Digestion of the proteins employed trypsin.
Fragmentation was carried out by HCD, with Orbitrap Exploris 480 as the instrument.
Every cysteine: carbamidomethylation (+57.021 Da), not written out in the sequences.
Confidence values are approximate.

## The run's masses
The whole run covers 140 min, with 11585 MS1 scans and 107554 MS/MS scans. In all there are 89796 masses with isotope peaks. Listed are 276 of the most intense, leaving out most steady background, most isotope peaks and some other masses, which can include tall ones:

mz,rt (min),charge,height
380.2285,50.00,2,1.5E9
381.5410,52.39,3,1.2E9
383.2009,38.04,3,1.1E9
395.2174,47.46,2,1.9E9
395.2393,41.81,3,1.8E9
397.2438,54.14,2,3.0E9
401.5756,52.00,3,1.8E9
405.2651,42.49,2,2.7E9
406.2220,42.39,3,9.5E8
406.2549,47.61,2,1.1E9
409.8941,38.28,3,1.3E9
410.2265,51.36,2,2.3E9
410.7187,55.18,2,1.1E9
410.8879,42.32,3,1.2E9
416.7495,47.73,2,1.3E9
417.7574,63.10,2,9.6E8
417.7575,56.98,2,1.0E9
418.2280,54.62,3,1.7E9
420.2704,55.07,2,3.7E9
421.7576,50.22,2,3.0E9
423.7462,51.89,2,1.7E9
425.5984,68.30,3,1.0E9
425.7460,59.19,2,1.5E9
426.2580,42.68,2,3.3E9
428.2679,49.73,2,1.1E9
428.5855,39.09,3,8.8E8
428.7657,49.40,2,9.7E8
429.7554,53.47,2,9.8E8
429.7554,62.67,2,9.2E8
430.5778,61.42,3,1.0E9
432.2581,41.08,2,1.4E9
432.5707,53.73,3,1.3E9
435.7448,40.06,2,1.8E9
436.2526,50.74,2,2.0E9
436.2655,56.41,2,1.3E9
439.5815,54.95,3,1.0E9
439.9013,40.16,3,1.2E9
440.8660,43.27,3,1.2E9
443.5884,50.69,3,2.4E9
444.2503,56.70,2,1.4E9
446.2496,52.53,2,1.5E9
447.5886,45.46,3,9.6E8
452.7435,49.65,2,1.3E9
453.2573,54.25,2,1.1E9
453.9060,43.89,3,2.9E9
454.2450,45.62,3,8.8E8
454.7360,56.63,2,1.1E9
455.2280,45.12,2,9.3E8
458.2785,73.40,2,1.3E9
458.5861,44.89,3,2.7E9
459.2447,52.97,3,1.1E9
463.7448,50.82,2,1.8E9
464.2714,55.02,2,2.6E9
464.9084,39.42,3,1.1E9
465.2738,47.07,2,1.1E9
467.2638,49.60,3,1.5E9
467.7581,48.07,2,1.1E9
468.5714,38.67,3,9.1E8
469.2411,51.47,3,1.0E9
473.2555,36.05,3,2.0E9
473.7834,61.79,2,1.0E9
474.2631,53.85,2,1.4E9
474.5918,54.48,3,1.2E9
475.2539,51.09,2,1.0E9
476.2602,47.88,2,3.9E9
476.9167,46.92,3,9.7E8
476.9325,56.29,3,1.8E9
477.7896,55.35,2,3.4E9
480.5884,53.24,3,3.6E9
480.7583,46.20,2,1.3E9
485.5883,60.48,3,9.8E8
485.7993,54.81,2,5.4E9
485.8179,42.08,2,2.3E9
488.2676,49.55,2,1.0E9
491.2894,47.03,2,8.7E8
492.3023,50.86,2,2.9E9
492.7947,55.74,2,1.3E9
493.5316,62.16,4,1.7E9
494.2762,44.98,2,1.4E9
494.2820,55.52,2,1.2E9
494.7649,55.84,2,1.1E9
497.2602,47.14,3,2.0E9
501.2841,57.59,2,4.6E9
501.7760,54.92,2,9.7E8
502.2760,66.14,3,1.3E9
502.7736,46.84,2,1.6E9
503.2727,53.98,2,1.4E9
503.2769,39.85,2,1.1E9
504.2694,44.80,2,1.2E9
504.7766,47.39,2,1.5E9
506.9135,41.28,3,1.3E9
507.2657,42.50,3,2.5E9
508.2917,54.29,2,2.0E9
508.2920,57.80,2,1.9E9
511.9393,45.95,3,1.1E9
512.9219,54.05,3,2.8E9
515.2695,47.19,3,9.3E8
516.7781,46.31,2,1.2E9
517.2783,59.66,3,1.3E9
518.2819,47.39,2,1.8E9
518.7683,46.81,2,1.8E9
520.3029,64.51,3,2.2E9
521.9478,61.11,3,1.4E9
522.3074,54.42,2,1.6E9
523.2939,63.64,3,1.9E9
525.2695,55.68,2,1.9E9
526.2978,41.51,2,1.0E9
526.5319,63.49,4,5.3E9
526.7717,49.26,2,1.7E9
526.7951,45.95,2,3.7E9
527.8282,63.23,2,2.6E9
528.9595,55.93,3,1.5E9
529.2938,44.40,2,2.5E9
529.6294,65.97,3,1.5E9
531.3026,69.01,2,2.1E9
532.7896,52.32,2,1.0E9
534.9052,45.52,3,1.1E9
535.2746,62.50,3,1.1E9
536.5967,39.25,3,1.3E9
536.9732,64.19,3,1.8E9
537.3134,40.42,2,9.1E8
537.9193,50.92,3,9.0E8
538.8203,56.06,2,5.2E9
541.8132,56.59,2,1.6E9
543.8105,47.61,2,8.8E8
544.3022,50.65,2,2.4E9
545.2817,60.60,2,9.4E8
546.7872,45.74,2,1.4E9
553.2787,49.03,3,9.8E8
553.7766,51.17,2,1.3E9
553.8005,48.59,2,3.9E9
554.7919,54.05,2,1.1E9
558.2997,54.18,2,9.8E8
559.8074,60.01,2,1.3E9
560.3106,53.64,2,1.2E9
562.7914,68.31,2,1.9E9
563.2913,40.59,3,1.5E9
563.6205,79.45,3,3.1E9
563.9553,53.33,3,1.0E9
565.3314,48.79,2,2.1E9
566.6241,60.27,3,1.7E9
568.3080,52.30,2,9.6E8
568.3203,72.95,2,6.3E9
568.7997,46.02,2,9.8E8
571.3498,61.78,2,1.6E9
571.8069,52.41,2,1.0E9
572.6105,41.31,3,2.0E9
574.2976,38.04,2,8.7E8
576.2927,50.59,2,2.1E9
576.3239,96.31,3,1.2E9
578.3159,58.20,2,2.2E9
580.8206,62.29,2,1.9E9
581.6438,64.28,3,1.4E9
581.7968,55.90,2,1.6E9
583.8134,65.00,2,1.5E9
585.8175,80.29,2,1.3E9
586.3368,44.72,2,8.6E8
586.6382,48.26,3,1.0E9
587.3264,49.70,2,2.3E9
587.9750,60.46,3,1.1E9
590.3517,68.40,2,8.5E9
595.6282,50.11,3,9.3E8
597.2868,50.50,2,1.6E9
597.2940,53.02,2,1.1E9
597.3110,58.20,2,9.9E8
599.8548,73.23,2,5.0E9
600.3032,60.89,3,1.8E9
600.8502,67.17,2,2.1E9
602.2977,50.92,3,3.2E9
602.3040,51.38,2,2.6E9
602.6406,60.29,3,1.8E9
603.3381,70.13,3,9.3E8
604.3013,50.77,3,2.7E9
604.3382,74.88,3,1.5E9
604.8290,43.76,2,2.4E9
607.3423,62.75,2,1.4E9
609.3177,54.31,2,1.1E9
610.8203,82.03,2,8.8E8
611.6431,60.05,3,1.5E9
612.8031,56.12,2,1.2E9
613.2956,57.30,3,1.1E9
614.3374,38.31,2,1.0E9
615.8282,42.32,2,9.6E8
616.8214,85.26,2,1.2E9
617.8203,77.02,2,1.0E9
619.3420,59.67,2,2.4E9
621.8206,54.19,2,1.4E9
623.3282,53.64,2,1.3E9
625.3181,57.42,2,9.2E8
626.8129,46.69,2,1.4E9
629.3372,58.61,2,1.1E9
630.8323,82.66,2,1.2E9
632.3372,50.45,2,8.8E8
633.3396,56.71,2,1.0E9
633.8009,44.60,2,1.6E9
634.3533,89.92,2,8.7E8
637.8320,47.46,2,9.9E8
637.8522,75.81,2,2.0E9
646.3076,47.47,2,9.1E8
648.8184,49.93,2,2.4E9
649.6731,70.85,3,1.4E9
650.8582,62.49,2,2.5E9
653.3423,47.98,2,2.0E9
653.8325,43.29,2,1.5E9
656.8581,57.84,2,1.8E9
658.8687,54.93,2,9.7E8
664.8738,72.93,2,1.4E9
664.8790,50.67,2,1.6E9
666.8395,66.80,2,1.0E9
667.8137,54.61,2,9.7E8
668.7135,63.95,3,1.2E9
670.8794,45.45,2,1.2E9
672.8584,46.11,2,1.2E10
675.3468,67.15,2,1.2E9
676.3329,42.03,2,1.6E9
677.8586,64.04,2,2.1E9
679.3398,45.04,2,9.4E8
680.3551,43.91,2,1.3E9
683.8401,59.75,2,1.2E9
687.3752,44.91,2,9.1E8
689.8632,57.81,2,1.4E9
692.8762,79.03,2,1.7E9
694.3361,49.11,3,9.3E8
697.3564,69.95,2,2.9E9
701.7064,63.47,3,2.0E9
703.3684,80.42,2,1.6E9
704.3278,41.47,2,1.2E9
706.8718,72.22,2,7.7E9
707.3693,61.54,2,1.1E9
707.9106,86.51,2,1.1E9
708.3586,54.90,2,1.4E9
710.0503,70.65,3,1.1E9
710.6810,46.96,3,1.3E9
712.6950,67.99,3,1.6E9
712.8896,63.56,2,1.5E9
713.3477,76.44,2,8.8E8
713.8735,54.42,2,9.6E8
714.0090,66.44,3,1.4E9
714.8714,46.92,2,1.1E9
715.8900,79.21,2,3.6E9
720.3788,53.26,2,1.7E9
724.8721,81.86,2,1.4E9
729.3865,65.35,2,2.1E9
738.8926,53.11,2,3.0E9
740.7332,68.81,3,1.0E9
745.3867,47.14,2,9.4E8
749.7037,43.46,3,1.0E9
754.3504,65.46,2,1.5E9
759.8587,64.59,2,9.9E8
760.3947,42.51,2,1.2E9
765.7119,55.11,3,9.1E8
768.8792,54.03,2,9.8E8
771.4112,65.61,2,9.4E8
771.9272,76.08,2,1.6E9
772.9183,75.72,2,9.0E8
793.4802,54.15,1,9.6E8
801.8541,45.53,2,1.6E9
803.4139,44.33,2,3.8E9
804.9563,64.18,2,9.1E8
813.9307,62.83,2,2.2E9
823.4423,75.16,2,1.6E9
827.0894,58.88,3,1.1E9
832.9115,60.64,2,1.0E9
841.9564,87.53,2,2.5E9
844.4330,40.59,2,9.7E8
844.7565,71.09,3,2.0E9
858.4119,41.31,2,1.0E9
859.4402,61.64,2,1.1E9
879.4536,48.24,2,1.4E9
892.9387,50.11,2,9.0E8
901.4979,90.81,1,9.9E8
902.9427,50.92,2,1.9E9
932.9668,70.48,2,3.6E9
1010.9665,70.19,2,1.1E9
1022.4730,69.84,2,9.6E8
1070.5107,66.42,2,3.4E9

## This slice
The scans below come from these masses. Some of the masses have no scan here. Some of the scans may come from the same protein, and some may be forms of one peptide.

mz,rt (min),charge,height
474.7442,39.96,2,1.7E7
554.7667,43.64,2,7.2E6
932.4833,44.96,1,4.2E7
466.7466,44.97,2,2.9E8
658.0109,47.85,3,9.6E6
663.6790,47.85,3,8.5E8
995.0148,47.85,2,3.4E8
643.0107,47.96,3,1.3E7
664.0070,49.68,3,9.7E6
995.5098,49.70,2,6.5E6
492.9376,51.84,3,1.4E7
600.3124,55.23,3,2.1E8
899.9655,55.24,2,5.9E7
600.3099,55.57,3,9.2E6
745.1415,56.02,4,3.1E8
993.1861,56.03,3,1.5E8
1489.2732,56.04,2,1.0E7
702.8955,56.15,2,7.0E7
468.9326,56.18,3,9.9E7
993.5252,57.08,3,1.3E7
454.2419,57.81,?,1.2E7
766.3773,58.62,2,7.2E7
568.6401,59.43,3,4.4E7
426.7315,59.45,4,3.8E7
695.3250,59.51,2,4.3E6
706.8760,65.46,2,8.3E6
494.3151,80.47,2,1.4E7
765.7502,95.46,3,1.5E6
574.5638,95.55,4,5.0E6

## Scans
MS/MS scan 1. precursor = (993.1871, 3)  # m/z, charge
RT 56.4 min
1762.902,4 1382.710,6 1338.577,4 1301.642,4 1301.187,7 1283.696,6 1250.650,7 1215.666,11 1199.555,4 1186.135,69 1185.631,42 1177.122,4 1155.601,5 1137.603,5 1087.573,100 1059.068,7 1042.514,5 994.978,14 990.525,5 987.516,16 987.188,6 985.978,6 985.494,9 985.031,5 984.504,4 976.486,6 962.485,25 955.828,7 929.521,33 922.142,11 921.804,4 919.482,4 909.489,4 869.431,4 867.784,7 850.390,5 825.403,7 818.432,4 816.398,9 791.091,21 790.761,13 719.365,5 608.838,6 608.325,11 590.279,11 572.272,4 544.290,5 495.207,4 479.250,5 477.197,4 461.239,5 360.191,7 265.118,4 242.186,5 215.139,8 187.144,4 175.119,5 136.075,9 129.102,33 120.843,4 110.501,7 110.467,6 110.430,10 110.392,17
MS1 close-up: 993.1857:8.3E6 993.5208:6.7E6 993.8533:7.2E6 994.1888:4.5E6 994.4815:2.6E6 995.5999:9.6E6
Peptide: ITYTEPGVKGDTATNTLKPATVESGATVR, high
Fragment matches: 136.075 Y immonium | 175.119 y_1 | 187.144 a_2 | 215.139 b_2 | 242.186 internal LK | 265.118 internal TY | 360.191 y_7(2+) | 461.239 b_4-H2O | 479.250 b_4 | 495.207 internal TYTE | 544.290 y_11(2+) | 590.279 b_5-H2O | 719.365 y_7 | 816.398 b_16-H2O(2+) | 818.432 y_8 | 825.403 b_16(2+) | 919.482 y_9 | 921.804 y_27(3+) | 922.142 y_27(3+) isotope | 987.188 precursor-H2O(3+) | 987.516 precursor-NH3(3+) | 990.525 y_10 | 1059.068 y_21(2+) | 1087.573 y_11 | 1177.122 y_24-NH3(2+) | 1185.631 y_24(2+) | 1186.135 y_24(2+) isotope | 1215.666 y_12

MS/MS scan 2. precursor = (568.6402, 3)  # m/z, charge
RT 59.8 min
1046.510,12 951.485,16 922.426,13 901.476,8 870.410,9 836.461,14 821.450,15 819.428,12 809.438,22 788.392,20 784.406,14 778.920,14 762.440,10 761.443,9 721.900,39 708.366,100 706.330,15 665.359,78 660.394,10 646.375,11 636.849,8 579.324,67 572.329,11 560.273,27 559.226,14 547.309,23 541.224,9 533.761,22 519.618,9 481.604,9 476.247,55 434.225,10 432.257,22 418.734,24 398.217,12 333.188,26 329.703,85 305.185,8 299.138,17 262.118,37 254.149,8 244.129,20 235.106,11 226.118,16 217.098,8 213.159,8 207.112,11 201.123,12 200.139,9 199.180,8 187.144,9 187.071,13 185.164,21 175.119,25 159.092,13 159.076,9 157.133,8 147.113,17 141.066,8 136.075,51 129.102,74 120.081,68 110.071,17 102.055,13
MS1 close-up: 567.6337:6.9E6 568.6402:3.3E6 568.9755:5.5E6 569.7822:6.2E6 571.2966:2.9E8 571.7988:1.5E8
Peptide: FNIGEKLEDVRVER, very high
Fragment matches: 102.055 E immonium | 120.081 F immonium | 175.119 y_1 | 262.118 b_2 | 329.703 y_5(2+) | 481.604 y_12(3+) | 519.618 y_13(3+) | 572.329 y_9(2+) | 636.849 y_10(2+) | 665.359 y_11(2+) | 721.900 y_12(2+) | 778.920 y_13(2+) | 1046.510 b_9
Another precursor seems to contribute: LFHPSTGEATLIEGTK, 3+, precursor 567.63. Ions: 147.113 y_1 | 398.217 b_3 | 434.225 y_4 | 547.309 y_5 | 660.394 y_6 | 761.443 y_7

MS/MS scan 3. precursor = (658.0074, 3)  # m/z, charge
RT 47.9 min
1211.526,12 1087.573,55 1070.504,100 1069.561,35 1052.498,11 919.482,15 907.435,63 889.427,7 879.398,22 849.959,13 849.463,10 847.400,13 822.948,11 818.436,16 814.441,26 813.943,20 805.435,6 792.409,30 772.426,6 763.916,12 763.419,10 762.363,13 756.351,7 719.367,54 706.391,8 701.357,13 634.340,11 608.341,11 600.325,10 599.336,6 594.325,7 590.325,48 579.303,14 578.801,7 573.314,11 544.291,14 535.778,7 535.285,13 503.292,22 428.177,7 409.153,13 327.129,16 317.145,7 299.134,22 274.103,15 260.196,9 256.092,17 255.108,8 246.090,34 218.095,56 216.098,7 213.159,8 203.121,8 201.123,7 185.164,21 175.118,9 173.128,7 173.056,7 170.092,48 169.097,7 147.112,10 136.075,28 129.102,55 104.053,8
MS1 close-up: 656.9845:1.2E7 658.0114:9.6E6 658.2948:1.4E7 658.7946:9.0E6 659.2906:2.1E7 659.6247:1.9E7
Peptide: not identified

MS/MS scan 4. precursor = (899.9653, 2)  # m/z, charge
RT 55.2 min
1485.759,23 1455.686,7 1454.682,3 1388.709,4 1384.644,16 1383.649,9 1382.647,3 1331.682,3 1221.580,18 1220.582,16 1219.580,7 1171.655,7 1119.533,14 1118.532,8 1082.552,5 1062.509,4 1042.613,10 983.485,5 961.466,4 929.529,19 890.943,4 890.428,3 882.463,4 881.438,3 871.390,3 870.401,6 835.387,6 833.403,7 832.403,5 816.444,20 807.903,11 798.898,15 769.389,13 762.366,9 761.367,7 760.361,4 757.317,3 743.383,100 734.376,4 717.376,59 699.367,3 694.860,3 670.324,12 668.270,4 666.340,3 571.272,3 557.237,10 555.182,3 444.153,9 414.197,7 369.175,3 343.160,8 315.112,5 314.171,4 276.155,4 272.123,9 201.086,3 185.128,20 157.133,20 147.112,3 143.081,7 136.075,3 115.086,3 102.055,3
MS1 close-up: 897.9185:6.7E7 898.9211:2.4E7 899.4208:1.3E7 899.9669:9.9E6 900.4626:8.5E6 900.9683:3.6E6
Peptide: AIEPGCEIIVPSKEEK, very high
Fragment matches: 102.055 E immonium | 147.112 y_1 | 157.133 a_2 | 185.128 b_2 | 276.155 y_2 | 314.171 b_3 | 315.112 internal PGC | 444.153 internal EPGC | 557.237 internal PGCEI | 571.272 internal PSKEE | 666.340 y_11(2+) | 670.324 internal PGCEII | 694.860 y_12(2+) | 699.367 y_6-H2O | 717.376 y_6 | 734.376 y_13-H2O(2+) | 743.383 y_13(2+) | 757.317 b_7 | 798.898 y_14-H2O(2+) | 807.903 y_14(2+) | 816.444 y_7 | 870.401 b_8 | 929.529 y_8 | 983.485 b_9 | 1042.613 y_9 | 1082.552 b_10 | 1171.655 y_10 | 1331.682 y_11 | 1388.709 y_12 | 1485.759 y_13

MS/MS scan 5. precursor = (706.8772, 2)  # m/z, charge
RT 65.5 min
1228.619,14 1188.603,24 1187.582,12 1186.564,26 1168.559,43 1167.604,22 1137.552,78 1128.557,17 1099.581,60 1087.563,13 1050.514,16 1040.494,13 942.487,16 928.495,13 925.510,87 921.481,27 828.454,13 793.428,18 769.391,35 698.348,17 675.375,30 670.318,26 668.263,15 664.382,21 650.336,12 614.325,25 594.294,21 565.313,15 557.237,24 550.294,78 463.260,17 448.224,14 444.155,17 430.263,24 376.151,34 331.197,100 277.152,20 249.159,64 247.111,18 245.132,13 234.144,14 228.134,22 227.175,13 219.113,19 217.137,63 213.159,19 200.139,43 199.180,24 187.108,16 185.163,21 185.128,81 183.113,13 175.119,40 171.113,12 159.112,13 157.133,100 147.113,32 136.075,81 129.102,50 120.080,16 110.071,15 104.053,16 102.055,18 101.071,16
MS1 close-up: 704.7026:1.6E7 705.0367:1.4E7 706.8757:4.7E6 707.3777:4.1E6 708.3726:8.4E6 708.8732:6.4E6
Compared with scan 4, the neutral mass is about 386.18 Da lighter. Shared peaks include scan 4's b_2 and y_1. Shifted by that mass, divided by the ion's charge: that scan's y_6 to 331.197 (y_3 here), y_7 to 430.263 (y_4 here), y_13 to 1099.581 (y_10 here), y_13(2+) to 550.294 (y_10(2+) here).
Peptide: AIEPGCEIIVPSK, very high
Fragment matches: 102.055 E immonium | 129.102 y_1-H2O | 147.113 y_1 | 157.133 a_2 | 185.128 b_2 | 234.144 y_2 | 331.197 y_3 | 430.263 y_4 | 444.155 internal EPGC | 550.294 y_10(2+) | 557.237 internal PGCEI | 670.318 internal PGCEII | 1099.581 y_10 | 1228.619 y_11

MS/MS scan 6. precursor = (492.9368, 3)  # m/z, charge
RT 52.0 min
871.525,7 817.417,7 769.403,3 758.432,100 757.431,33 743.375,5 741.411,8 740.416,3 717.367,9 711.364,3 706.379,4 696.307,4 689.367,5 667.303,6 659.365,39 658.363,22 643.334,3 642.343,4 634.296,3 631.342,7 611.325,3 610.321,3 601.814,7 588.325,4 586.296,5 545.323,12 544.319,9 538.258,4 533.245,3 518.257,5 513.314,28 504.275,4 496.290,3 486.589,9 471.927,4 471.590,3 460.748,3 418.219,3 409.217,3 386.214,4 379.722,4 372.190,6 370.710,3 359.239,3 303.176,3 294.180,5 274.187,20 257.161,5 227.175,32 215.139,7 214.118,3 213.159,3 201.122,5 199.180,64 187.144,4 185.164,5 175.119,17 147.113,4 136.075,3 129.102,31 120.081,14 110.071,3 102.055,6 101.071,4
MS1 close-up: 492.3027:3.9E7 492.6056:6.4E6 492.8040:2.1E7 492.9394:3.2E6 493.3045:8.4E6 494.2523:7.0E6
Peptide: RFNIGEKLEDVR at M+1, very high
Fragment matches: 102.055 E immonium | 120.081 F immonium | 175.119 y_1 | 257.161 y_2-NH3 | 274.187 y_2 | 372.190 y_3-NH3 | 418.219 b_3 | 518.257 y_4 | 588.325 b_5 | 601.814 b_10(2+) | 631.342 y_5 | 642.343 b_11-H2O(2+) | 717.367 b_6

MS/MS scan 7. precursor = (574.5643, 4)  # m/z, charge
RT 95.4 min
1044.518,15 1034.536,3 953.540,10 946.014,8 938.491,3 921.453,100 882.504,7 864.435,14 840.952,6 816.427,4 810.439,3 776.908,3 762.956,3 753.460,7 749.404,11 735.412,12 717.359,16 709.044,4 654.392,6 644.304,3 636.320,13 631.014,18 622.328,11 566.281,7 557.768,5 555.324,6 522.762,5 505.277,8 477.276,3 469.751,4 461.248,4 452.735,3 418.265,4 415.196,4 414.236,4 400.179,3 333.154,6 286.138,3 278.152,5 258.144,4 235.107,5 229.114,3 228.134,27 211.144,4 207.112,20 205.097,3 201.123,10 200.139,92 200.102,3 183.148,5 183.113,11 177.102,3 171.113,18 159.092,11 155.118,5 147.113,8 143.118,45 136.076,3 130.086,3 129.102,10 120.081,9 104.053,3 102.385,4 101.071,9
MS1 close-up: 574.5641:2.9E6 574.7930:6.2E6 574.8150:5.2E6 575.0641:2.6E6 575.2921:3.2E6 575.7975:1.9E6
Peptide: AVSFPIKDLGDAQAEVVHSLAK, very high
Fragment matches: 101.071 Q immonium | 120.081 F immonium | 129.102 y_1-H2O | 130.086 y_1-NH3 | 143.118 a_2 | 147.113 y_1 | 171.113 b_2 | 200.139 y_2-H2O | 201.123 y_2-NH3 | 258.144 b_3 | 286.138 internal DLG | 414.236 internal KDLG | 418.265 y_4 | 477.276 y_9(2+) | 555.324 y_5 | 631.014 y_18(3+) | 654.392 y_6 | 709.044 y_20(3+) | 753.460 y_7 | 776.908 y_15(2+) | 840.952 y_16(2+) | 882.504 y_8 | 946.014 y_18(2+) | 953.540 y_9
Another precursor seems to contribute: NLGDIMNLMK, 2+, precursor 574.79. Ions: 228.134 b_2 | 278.152 y_2 | 400.179 b_4 | 505.277 y_4 | 636.320 y_5 | 644.304 b_6 | 749.404 y_6 | 864.435 y_7 | 921.453 y_8 | 1034.536 y_9

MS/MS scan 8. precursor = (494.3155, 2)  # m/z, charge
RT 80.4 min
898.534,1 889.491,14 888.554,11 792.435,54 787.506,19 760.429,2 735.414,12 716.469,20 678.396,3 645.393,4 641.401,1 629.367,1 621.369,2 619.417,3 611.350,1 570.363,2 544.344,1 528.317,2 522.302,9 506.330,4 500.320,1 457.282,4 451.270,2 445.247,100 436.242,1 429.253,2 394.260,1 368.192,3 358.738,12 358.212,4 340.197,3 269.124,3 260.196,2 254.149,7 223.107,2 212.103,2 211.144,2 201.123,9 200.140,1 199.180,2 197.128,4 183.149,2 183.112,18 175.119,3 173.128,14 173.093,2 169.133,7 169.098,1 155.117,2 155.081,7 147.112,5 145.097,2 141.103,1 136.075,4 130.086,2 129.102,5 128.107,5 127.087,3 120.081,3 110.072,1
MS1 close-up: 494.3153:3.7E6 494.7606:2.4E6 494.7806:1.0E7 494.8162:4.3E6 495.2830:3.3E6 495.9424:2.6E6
Peptide: VTAPLFVLK, very high
Fragment matches: 120.081 F immonium | 129.102 y_1-H2O | 130.086 y_1-NH3 | 147.112 y_1 | 173.128 a_2 | 183.112 b_2-H2O | 201.123 b_2 | 254.149 b_3-H2O | 260.196 y_2 | 358.212 internal PLF | 358.738 y_6(2+) | 394.260 y_7(2+) | 457.282 internal PLFV | 506.330 y_4 | 570.363 internal PLFVL | 611.350 b_6-H2O | 619.417 y_5 | 629.367 b_6 | 716.469 y_6 | 787.506 y_7 | 888.554 y_8

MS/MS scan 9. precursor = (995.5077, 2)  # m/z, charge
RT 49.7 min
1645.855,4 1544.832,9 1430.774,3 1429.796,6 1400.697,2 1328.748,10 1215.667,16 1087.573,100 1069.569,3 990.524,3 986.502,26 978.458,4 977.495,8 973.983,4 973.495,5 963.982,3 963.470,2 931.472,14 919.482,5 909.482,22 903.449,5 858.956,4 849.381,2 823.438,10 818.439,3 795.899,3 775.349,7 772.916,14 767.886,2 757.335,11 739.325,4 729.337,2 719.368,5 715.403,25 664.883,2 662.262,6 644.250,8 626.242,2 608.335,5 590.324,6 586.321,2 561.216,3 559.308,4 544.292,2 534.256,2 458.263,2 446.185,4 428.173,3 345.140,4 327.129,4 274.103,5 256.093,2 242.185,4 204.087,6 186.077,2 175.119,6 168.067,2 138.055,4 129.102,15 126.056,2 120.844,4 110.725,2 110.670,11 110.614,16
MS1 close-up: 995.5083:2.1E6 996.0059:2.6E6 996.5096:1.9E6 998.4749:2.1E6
Against scan 1, the neutral mass is about 987.54 Da lighter. Recurring here: that scan's y_1, y_7, y_8, y_9, y_10, y_11, y_11(2+) and y_12.
Peptide: GDTATN(+0.98)TLKPATVESGATVR, very high
Fragment matches: 175.119 y_1 | 242.185 internal LK | 256.093 b_3-H2O | 274.103 b_3 | 327.129 b_4-H2O | 345.140 b_4 | 428.173 b_5-H2O | 446.185 b_5 | 458.263 internal N(+0.98)TLK | 544.292 y_11(2+) | 561.216 b_6 | 590.324 y_6 | 608.335 y_12(2+) | 644.250 b_7-H2O | 662.262 b_7 | 664.883 y_13(2+) | 715.403 y_14(2+) | 719.368 y_7 | 757.335 b_8-H2O | 772.916 y_15(2+) | 775.349 b_8 | 818.439 y_8 | 823.438 y_16(2+) | 858.956 y_17(2+) | 903.449 b_9 | 909.482 y_18(2+) | 919.482 y_9 | 973.495 y_10-NH3 | 986.502 precursor-H2O(2+) | 990.524 y_10 | 1069.569 y_11-H2O | 1087.573 y_11 | 1215.667 y_12 | 1328.748 y_13 | 1400.697 b_14 | 1429.796 y_14 | 1544.832 y_15 | 1645.855 y_16

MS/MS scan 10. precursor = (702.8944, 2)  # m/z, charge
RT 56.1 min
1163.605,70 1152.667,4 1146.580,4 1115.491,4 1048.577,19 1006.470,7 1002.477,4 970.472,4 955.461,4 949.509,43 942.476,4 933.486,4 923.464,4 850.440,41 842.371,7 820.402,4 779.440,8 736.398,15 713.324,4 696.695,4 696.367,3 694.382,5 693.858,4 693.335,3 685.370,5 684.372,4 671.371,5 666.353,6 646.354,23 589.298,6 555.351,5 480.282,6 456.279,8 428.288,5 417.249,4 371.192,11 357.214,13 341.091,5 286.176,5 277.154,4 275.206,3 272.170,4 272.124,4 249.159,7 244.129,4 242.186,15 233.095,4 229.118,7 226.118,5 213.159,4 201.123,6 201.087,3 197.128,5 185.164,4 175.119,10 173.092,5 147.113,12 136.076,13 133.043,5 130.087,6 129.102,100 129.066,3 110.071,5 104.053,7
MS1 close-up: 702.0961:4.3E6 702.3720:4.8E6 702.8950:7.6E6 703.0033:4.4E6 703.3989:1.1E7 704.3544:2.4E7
Peptide: LKDVVNGYVLER, very high
Fragment matches: 136.076 Y immonium | 175.119 y_1 | 185.164 internal VL-CO | 213.159 internal VL | 242.186 b_2 | 244.129 internal KD | 357.214 b_3 | 417.249 y_3 | 428.288 a_4 | 456.279 b_4 | 555.351 b_5 | 646.354 y_11(2+) | 694.382 precursor-NH3(2+) | 736.398 y_6 | 850.440 y_7 | 949.509 y_8 | 1048.577 y_9 | 1146.580 y_10-NH3 | 1163.605 y_10

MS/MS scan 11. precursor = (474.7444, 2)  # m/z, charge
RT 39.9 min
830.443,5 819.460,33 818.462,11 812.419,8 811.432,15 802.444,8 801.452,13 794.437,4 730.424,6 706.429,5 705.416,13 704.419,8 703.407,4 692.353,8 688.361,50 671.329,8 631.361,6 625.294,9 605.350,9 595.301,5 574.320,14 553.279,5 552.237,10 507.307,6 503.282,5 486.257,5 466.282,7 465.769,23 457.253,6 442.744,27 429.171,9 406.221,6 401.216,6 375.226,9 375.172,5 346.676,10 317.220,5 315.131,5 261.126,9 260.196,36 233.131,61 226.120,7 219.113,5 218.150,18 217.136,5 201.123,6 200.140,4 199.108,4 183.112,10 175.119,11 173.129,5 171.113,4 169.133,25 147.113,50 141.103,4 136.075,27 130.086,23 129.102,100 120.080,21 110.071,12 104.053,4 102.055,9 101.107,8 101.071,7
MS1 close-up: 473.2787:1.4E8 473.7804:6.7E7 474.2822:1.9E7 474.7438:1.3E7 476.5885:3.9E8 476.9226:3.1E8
Peptide: M(+15.99)INAQDIK, very high
Fragment matches: 101.071 Q immonium | 101.107 K immonium | 104.053 M immonium | 129.102 y_1-H2O | 130.086 y_1-NH3 | 147.113 y_1 | 233.131 a_2 | 260.196 y_2 | 261.126 b_2 | 315.131 internal AQD | 375.172 b_3 | 375.226 y_3 | 429.171 internal NAQD | 442.744 precursor-CH4SO(2+) | 486.257 y_4-NH3 | 503.282 y_4 | 574.320 y_5 | 625.294 b_6-CH4SO | 671.329 y_6-NH3 | 688.361 y_6 | 801.452 y_7

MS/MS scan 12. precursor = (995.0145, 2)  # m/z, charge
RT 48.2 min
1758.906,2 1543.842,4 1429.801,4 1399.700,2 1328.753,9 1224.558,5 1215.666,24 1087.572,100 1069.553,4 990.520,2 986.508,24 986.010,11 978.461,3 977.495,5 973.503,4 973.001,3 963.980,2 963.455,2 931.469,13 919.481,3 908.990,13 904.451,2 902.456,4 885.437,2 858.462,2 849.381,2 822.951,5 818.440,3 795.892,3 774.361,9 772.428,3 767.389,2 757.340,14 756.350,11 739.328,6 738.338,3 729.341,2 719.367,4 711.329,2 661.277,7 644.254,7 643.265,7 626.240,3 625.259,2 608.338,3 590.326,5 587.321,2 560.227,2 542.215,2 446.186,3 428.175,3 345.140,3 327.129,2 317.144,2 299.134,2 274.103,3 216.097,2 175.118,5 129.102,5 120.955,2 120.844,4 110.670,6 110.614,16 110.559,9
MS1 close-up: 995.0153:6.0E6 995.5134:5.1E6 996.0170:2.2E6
Relative to scan 9, the neutral mass is about 0.99 Da lighter. Recurring here: scan 9's y_8, y_9, y_10, y_11, y_12, y_12(2+), y_13 and y_14. Moved by the same mass: scan 9's b_6 to 560.227, b_7 to 661.277, b_8 to 774.361, b_9 to 902.456, b_14 to 1399.700.
Peptide: GDTATNTLKPATVESGATVR, very high
Fragment matches: 175.118 y_1 | 216.097 internal TN | 274.103 b_3 | 317.144 a_4 | 327.129 b_4-H2O | 345.140 b_4 | 428.175 b_5-H2O | 446.186 b_5 | 542.215 b_6-H2O | 560.227 b_6 | 590.326 y_6 | 608.338 y_12(2+) | 643.265 b_7-H2O | 644.254 b_7-NH3 | 661.277 b_7 | 719.367 y_7 | 756.350 b_8-H2O | 757.340 b_8-NH3 | 772.428 y_15(2+) | 774.361 b_8 | 818.440 y_8 | 822.951 y_16(2+) | 858.462 y_17(2+) | 885.437 b_9-NH3 | 902.456 b_9 | 908.990 y_18(2+) | 919.481 y_9 | 986.010 precursor-H2O(2+) | 986.508 precursor-NH3(2+) | 990.520 y_10 | 1069.553 y_11-H2O | 1087.572 y_11 | 1215.666 y_12 | 1328.753 y_13 | 1399.700 b_14 | 1429.801 y_14 | 1543.842 y_15

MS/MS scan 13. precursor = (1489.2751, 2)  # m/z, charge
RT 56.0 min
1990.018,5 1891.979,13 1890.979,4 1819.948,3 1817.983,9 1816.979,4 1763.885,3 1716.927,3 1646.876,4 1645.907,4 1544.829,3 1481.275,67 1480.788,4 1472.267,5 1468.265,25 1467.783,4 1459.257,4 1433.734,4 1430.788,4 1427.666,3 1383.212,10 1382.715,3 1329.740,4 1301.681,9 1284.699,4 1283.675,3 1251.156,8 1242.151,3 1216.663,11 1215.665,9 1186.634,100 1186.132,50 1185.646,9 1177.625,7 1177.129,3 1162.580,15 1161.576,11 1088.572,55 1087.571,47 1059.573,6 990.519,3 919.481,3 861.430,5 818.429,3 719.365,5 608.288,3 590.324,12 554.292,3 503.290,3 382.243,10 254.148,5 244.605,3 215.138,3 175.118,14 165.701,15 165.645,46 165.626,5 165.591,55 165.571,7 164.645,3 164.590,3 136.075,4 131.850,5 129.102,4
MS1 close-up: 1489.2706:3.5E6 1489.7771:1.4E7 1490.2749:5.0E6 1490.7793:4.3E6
Same neutral mass as scan 1, in a different charge state and at about the same time. Recurring here: that scan's b_2, y_1, y_7, y_8, y_9, y_10, y_11 and y_12.
Peptide: ITYTEPGVKGDTATNTLKPATVESGATVR, high
Fragment matches: 136.075 Y immonium | 175.118 y_1 | 215.138 b_2 | 503.290 y_5 | 590.324 y_6 | 608.288 b_5 | 719.365 y_7 | 818.429 y_8 | 861.430 b_8 | 919.481 y_9 | 990.519 y_10 | 1087.571 y_11 | 1088.572 y_11 isotope | 1161.576 b_11 | 1162.580 b_11 isotope | 1177.129 y_24-NH3(2+) | 1177.625 y_24-NH3(2+) isotope | 1215.665 y_12 | 1216.663 y_12 isotope | 1816.979 y_18 | 1890.979 b_18

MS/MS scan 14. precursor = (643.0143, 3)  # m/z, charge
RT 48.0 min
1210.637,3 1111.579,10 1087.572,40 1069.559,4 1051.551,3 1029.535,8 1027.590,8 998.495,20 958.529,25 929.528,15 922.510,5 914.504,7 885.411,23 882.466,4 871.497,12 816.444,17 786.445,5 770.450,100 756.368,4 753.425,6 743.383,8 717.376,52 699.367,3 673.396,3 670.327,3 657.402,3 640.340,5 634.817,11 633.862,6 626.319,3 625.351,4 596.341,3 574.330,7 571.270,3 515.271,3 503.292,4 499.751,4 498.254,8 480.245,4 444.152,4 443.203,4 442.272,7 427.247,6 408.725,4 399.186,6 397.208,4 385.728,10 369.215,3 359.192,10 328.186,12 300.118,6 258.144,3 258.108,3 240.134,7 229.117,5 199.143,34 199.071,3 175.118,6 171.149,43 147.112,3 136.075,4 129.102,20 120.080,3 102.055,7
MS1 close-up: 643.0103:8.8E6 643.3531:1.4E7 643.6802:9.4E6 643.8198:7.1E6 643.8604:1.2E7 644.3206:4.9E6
Against scan 4, the neutral mass is about 128.11 Da heavier. Shared peaks include scan 4's y_1, y_6, y_7, y_8 and y_13(2+). Moved by the same mass: scan 4's b_7 to 885.411 (b_8 here), b_8 to 998.495 (b_9 here), b_9 to 1111.579 (b_10 here), b_10 to 1210.637 (b_11 here).
Peptide: KAIEPGCEIIVPSKEEK, very high
Fragment matches: 102.055 E immonium | 129.102 y_1-H2O | 147.112 y_1 | 258.144 y_2-H2O | 359.192 y_6(2+) | 397.208 internal IEPG | 408.725 y_7(2+) | 444.152 internal EPGC | 499.751 b_9(2+) | 571.270 internal PSKEE | 596.341 b_6 | 699.367 y_6-H2O | 717.376 y_6 | 743.383 y_13(2+) | 756.368 b_7 | 816.444 y_7 | 885.411 b_8 | 929.528 y_8 | 998.495 b_9 | 1111.579 b_10 | 1210.637 b_11
Another precursor seems to contribute: VVESTPVATAGVR, 2+, precursor 643.36. Ions: 175.118 y_1 | 199.143 b_2 | 328.186 b_3 | 503.292 y_5 | 574.330 y_6 | 673.396 y_7 | 770.450 y_8 | 871.497 y_9 | 958.529 y_10 | 1087.572 y_11

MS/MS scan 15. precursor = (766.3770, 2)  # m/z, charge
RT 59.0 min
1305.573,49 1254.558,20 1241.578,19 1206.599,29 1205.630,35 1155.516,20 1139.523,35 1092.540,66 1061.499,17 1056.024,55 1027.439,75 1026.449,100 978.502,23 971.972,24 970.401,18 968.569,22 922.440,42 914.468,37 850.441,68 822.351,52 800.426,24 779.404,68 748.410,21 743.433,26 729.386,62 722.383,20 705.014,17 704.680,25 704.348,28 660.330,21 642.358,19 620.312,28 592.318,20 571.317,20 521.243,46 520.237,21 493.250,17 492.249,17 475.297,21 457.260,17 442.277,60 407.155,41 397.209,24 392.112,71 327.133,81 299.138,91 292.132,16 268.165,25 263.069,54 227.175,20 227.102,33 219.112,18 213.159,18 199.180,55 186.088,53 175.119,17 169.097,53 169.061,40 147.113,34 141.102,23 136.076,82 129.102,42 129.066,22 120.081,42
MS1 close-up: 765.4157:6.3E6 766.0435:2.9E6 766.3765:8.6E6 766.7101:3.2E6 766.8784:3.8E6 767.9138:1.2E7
Peptide: YYINQAGGYGNLAK, very high
Fragment matches: 129.102 y_1-H2O | 136.076 Y immonium | 147.113 y_1 | 186.088 internal AGG | 299.138 a_2 | 327.133 b_2 | 722.383 y_7 | 779.404 y_8 | 850.441 y_9 | 978.502 y_10 | 1092.540 y_11 | 1205.630 y_12
Another precursor seems to contribute: ILDEM(+15.99)NASAEPVRA, 2+, precursor 766.37. Ions: 227.175 b_2 | 442.277 y_4 | 571.317 y_5 | 642.358 y_6 | 729.386 y_7 | 800.426 y_8 | 914.468 y_9 | 1061.499 y_10 | 1305.573 y_12

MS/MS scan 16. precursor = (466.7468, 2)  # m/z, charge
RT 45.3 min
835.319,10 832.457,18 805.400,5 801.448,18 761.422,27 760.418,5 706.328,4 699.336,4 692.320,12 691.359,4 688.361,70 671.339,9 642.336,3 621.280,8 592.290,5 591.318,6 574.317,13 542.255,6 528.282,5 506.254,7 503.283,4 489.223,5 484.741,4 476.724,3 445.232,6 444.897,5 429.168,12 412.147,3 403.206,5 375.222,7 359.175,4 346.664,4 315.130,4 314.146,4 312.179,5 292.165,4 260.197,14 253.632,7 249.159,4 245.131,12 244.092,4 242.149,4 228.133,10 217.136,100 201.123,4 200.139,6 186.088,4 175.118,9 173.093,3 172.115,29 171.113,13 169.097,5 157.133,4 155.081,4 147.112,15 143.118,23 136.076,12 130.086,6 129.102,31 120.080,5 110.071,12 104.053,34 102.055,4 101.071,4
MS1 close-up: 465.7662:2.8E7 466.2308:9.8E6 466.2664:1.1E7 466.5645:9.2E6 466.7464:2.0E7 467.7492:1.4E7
Relative to scan 11, the neutral mass is about 16.00 Da lighter. Recurring here: scan 11's y_1, y_2, y_3, y_4, y_5, y_6 and y_7. Shifted by that mass: that scan's b_2 to 245.131, b_3 to 359.175.
Peptide: MINAQDIK, very high
Fragment matches: 101.071 Q immonium | 104.053 M immonium | 129.102 y_1-H2O | 130.086 y_1-NH3 | 147.112 y_1 | 186.088 internal NA | 200.139 internal IN-CO | 217.136 a_2 | 228.133 internal IN | 244.092 internal QD | 245.131 b_2 | 260.197 y_2 | 314.146 internal NAQ | 315.130 internal AQD | 359.175 b_3 | 375.222 y_3 | 503.283 y_4 | 574.317 y_5 | 671.339 y_6-NH3 | 688.361 y_6 | 801.448 y_7
Another precursor seems to contribute: M(+15.99)PALYIADGHHR, 3+, precursor 466.23. Ions: 175.118 y_1 | 312.179 y_2 | 506.254 y_4 | 621.280 y_5 | 692.320 y_6 | 805.400 y_7

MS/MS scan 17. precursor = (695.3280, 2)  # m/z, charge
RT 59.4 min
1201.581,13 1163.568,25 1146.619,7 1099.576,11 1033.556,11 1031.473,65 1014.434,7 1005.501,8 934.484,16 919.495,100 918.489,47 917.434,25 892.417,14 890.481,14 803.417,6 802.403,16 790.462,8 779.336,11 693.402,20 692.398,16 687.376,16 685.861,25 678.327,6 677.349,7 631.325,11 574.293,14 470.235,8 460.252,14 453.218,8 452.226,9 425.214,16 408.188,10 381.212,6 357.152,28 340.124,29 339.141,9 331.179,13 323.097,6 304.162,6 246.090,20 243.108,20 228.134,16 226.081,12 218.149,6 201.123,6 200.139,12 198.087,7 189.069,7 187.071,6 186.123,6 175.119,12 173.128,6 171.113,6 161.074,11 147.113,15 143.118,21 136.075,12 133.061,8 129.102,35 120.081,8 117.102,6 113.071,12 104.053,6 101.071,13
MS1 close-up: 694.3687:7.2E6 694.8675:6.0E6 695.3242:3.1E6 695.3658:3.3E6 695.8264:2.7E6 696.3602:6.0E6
Peptide: GMGINDDLNGVER, very high
Fragment matches: 104.053 M immonium | 161.074 a_2 | 175.119 y_1 | 189.069 b_2 | 246.090 b_3 | 304.162 y_2 | 460.252 y_4 | 574.293 y_5 | 687.376 y_6 | 802.403 y_7 | 917.434 y_8 | 1031.473 y_9 | 1201.581 y_11
Another precursor seems to contribute: QNNIPEPTLYAK, 2+, precursor 694.36. Ions: 147.113 y_1 | 218.149 y_2 | 243.108 b_2 | 357.152 b_3 | 381.212 y_3 | 470.235 b_4 | 692.398 y_6 | 918.489 y_8

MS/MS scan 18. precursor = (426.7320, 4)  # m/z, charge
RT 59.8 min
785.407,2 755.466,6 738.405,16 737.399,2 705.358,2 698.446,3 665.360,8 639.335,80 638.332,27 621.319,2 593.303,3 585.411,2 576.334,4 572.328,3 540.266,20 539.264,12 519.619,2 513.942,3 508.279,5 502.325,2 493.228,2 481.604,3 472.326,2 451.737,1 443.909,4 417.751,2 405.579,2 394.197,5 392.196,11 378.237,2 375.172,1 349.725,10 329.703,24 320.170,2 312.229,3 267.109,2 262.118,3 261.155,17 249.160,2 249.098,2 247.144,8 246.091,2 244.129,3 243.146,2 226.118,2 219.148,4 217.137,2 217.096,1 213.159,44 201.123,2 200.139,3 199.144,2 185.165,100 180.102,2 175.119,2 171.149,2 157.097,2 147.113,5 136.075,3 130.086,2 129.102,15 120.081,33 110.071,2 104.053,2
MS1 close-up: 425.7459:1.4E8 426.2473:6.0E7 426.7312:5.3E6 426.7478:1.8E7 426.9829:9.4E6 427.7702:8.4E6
The same neutral mass as scan 2, at another charge and at about the same time. Recurring here: that scan's b_2, y_1, y_5(2+), y_9(2+), y_11(2+), y_12(3+) and y_13(3+).
Peptide: FNIGEKLEDVRVER, very high
Fragment matches: 120.081 F immonium | 175.119 y_1 | 262.118 b_2 | 329.703 y_5(2+) | 443.909 y_11(3+) | 451.737 y_7(2+) | 481.604 y_12(3+) | 508.279 y_8(2+) | 519.619 y_13(3+) | 572.328 y_9(2+) | 665.360 y_11(2+)
Another precursor seems to contribute: LVVFMNK, 2+, precursor 425.75. Ions: 147.113 y_1 | 213.159 b_2 | 261.155 y_2 | 312.229 b_3 | 392.196 y_3 | 539.264 y_4 | 638.332 y_5 | 737.399 y_6

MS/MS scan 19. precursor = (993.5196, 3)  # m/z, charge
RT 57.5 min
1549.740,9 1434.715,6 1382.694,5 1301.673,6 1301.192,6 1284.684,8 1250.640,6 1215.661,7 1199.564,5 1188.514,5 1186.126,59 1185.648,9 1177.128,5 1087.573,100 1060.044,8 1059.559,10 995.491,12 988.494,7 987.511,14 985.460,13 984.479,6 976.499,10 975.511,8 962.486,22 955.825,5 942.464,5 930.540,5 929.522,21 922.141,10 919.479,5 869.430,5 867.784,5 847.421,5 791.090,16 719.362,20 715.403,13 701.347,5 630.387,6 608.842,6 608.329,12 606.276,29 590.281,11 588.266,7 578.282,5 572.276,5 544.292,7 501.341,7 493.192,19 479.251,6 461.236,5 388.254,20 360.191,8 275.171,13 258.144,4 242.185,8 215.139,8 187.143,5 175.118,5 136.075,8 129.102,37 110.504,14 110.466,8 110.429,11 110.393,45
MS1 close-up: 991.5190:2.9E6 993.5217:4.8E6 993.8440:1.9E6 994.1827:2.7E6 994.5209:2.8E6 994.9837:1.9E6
Against scan 1, the neutral mass is about 1.00 Da heavier. Recurring here: that scan's b_4, y_1, y_7, y_7(2+), y_9, y_11, y_11(2+) and y_12. Shifted by that mass, divided by the ion's charge: that scan's y_21(2+) to 1059.559, y_24(2+) to 1186.126, y_27(3+) to 922.141.
Peptide: ITYTEPGVKGDTATN(+0.98)TLKPATVESGATVR, high
Fragment matches: 136.075 Y immonium | 175.118 y_1 | 187.143 a_2 | 215.139 b_2 | 242.185 internal LK | 360.191 y_7(2+) | 461.236 b_4-H2O | 479.251 b_4 | 544.292 y_11(2+) | 590.281 b_5-H2O | 608.329 y_12(2+) | 701.347 y_7-H2O | 715.403 y_14(2+) | 719.362 y_7 | 867.784 y_26(3+) | 919.479 y_9 | 922.141 y_27(3+) | 955.825 y_28(3+) | 987.511 precursor-H2O(3+) | 995.491 y_20(2+) | 1059.559 y_21(2+) | 1087.573 y_11 | 1177.128 y_24-H2O(2+) | 1186.126 y_24(2+) | 1215.661 y_12 | 1250.640 y_25(2+) | 1301.192 y_26(2+) | 1382.694 y_27(2+) | 1434.715 b_14 | 1549.740 b_15

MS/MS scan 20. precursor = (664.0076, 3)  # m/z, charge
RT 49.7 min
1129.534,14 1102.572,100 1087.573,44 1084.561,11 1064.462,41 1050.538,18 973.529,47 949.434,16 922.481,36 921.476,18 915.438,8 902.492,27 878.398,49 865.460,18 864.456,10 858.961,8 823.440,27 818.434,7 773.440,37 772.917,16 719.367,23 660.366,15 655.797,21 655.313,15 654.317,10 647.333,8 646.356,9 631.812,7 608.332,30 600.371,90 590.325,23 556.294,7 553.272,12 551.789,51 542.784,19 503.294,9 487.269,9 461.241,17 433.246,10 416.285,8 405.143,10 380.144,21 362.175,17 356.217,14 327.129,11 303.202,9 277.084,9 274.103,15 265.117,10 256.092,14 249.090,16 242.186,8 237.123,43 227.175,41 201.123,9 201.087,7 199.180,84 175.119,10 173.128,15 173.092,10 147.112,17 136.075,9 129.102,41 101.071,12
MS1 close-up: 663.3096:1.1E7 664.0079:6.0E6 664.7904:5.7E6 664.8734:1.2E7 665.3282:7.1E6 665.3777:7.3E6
Same neutral mass as scan 9, in a different charge state and at about the same time. The peaks in common include that scan's y_6, y_7, y_8, y_11, y_12(2+), y_15(2+), y_16(2+) and y_17(2+).
Peptide: GDTATN(+0.98)TLKPATVESGATVR, high
Fragment matches: 175.119 y_1 | 256.092 b_3-H2O | 274.103 b_3 | 327.129 b_4-H2O | 503.294 y_5 | 590.325 y_6 | 608.332 y_12(2+) | 719.367 y_7 | 772.917 y_15(2+) | 818.434 y_8 | 823.440 y_16(2+) | 858.961 y_17(2+) | 1087.573 y_11

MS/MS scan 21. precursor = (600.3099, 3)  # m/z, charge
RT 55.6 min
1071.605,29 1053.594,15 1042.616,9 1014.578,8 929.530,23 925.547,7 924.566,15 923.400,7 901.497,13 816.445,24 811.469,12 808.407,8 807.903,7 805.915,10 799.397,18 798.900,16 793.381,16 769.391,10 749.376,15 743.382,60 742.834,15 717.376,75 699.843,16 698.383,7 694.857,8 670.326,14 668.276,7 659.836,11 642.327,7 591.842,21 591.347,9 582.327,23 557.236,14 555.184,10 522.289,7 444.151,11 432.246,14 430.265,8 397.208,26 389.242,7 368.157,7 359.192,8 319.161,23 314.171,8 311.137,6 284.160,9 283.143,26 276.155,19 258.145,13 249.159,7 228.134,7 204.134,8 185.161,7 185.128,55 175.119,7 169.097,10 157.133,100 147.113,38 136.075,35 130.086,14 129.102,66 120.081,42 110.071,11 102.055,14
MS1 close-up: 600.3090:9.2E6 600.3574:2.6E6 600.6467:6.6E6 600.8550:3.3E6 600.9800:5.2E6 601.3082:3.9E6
Same neutral mass as scan 4, in a different charge state and at about the same time. Shared peaks include that scan's y_2, y_6, y_7, y_8, y_9, y_12(2+), y_13(2+) and y_14(2+).
Peptide: AIEPGCEIIVPSKEEK, very high
Fragment matches: 102.055 E immonium | 129.102 y_1-H2O | 130.086 y_1-NH3 | 147.113 y_1 | 157.133 a_2 | 185.128 b_2 | 258.145 y_2-H2O | 276.155 y_2 | 284.160 internal VPS | 314.171 b_3 | 359.192 y_6(2+) | 397.208 internal IEPG | 444.151 internal EPGC | 557.236 internal PGCEI | 670.326 internal PGCEII | 694.857 y_12(2+) | 717.376 y_6 | 743.382 y_13(2+) | 798.900 y_14-H2O(2+) | 799.397 y_14-NH3(2+) | 807.903 y_14(2+) | 808.407 y_14(2+) isotope | 816.445 y_7 | 929.530 y_8 | 1042.616 y_9
Another precursor seems to contribute: KGLGVNELLEK, 2+, precursor 600.35. Ions: 389.242 y_3 | 698.383 b_7 | 811.469 b_8 | 901.497 y_8 | 1014.578 y_9 | 1053.594 b_10 | 1071.605 y_10

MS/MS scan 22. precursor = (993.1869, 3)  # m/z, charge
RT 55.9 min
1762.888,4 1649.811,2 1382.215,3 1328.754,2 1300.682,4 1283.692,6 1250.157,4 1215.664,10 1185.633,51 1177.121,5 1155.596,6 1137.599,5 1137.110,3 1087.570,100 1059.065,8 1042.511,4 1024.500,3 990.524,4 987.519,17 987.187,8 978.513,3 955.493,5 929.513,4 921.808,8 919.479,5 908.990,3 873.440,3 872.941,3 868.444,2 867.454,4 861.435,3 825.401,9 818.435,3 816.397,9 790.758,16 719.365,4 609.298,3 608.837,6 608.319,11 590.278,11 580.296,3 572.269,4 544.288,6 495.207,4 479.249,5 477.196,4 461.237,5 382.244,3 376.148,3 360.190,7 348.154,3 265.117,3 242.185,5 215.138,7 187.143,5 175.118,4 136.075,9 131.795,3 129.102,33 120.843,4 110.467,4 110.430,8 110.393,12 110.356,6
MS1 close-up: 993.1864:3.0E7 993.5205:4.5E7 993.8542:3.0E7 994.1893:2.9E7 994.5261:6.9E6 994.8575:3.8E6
The same precursor as scan 1 and at about the same time. The peaks in common include that scan's y_9, y_10, y_11, y_11(2+), y_12, y_21(2+), y_24(2+) and y_27(3+).
Peptide: ITYTEPGVKGDTATNTLKPATVESGATVR, very high
Fragment matches: 136.075 Y immonium | 175.118 y_1 | 187.143 a_2 | 215.138 b_2 | 242.185 internal LK | 265.117 internal TY | 360.190 y_7(2+) | 382.244 internal PGVK | 461.237 b_4-H2O | 479.249 b_4 | 495.207 internal TYTE | 544.288 y_11(2+) | 590.278 b_5-H2O | 719.365 y_7 | 816.397 b_16-H2O(2+) | 818.435 y_8 | 825.401 b_16(2+) | 861.435 b_8 | 867.454 y_26(3+) | 872.941 b_17-H2O(2+) | 873.440 b_17-NH3(2+) | 908.990 y_18(2+) | 919.479 y_9 | 921.808 y_27(3+) | 955.493 y_28(3+) | 987.187 precursor-H2O(3+) | 987.519 precursor-NH3(3+) | 990.524 y_10 | 1059.065 y_21(2+) | 1087.570 y_11 | 1137.110 y_23(2+) | 1177.121 y_24-NH3(2+) | 1185.633 y_24(2+) | 1215.664 y_12 | 1250.157 y_25(2+) | 1300.682 y_26(2+) | 1328.754 y_13 | 1382.215 y_27(2+) | 1649.811 b_16 | 1762.888 b_17

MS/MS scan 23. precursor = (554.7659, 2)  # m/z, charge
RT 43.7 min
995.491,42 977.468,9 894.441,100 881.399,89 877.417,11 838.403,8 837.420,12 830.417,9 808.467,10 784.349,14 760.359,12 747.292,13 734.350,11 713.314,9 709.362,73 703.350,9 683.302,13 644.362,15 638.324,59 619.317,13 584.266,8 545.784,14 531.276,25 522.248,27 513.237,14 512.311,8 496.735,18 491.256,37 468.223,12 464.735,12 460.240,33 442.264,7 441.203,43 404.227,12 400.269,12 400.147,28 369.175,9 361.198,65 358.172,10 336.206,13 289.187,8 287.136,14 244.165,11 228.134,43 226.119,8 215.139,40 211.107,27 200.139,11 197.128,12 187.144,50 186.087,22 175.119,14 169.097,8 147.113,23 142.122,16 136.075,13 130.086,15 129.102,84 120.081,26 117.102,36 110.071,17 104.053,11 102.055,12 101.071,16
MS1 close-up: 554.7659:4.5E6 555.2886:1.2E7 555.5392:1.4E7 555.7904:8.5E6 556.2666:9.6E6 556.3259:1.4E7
Peptide: VQPAEALHDE, very high
Fragment matches: 101.071 Q immonium | 102.055 E immonium | 110.071 H immonium | 200.139 a_2 | 211.107 b_2-NH3 | 228.134 b_2 | 369.175 internal PAEA | 400.147 y_3 | 441.203 y_8(2+) | 513.237 y_4 | 584.266 y_5 | 619.317 internal PAEALH | 713.314 y_6 | 784.349 y_7 | 881.399 y_8

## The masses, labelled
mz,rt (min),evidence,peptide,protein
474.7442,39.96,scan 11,M(+15.99)INAQDIK,efp
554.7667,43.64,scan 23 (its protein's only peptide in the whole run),VQPAEALHDE,FtsX-like permease family protein (A0A6N2WBG3) (rests on one peptide)
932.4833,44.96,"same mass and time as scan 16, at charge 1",MINAQDIK,efp
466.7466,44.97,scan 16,MINAQDIK,efp
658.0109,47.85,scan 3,unassigned,-
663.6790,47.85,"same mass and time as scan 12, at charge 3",GDTATNTLKPATVESGATVR,efp
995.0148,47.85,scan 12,GDTATNTLKPATVESGATVR,efp
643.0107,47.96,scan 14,KAIEPGCEIIVPSKEEK,Capsule biosynthesis protein (A0A412XV36)
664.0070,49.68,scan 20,GDTATN(+0.98)TLKPATVESGATVR,efp
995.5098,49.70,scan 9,GDTATN(+0.98)TLKPATVESGATVR,efp
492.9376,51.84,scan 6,RFNIGEKLEDVR at M+1,efp
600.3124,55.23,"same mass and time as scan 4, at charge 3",AIEPGCEIIVPSKEEK,Capsule biosynthesis protein (A0A412XV36)
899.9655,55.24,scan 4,AIEPGCEIIVPSKEEK,Capsule biosynthesis protein (A0A412XV36)
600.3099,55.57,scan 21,AIEPGCEIIVPSKEEK,Capsule biosynthesis protein (A0A412XV36)
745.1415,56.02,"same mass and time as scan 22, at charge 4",ITYTEPGVKGDTATNTLKPATVESGATVR,efp
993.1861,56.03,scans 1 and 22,ITYTEPGVKGDTATNTLKPATVESGATVR,efp
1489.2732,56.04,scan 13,ITYTEPGVKGDTATNTLKPATVESGATVR,efp
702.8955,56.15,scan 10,LKDVVNGYVLER,efp
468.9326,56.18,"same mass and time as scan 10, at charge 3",LKDVVNGYVLER,efp
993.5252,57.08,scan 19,ITYTEPGVKGDTATN(+0.98)TLKPATVESGATVR,efp
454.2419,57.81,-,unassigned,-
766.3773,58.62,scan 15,YYINQAGGYGNLAK,Capsule biosynthesis protein (A0A412XV36)
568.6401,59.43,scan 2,FNIGEKLEDVRVER,efp
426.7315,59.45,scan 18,FNIGEKLEDVRVER,efp
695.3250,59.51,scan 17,GMGINDDLNGVER,asnA
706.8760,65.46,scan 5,AIEPGCEIIVPSK,Capsule biosynthesis protein (A0A412XV36)
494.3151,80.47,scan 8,VTAPLFVLK,asnA
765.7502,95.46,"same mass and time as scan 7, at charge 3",AVSFPIKDLGDAQAEVVHSLAK,asnA
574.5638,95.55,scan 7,AVSFPIKDLGDAQAEVVHSLAK,asnA

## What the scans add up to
- Scans 1, 2, 6, 9, 10, 11, 12, 13, 16, 18, 19, 20 and 22: 6 peptides of Elongation factor P (efp, A0A139KUF7, Bacteroides intestinalis). These scans cover residues 1-8, 41-67 and 134-162 of its 188 residues.
- Scans 4, 5, 14, 15 and 21: 4 peptides of Capsule biosynthesis protein (DWW10_20965, A0A412XV36, Bacteroides intestinalis). These scans cover residues 739-752 and 774-790 of its 820 residues.
- Scans 7, 8 and 17: 3 peptides of Aspartate--ammonia ligase (asnA, A0A6N2VPF4, Bacteroides intestinalis). These scans cover residues 43-86 of its 345 residues.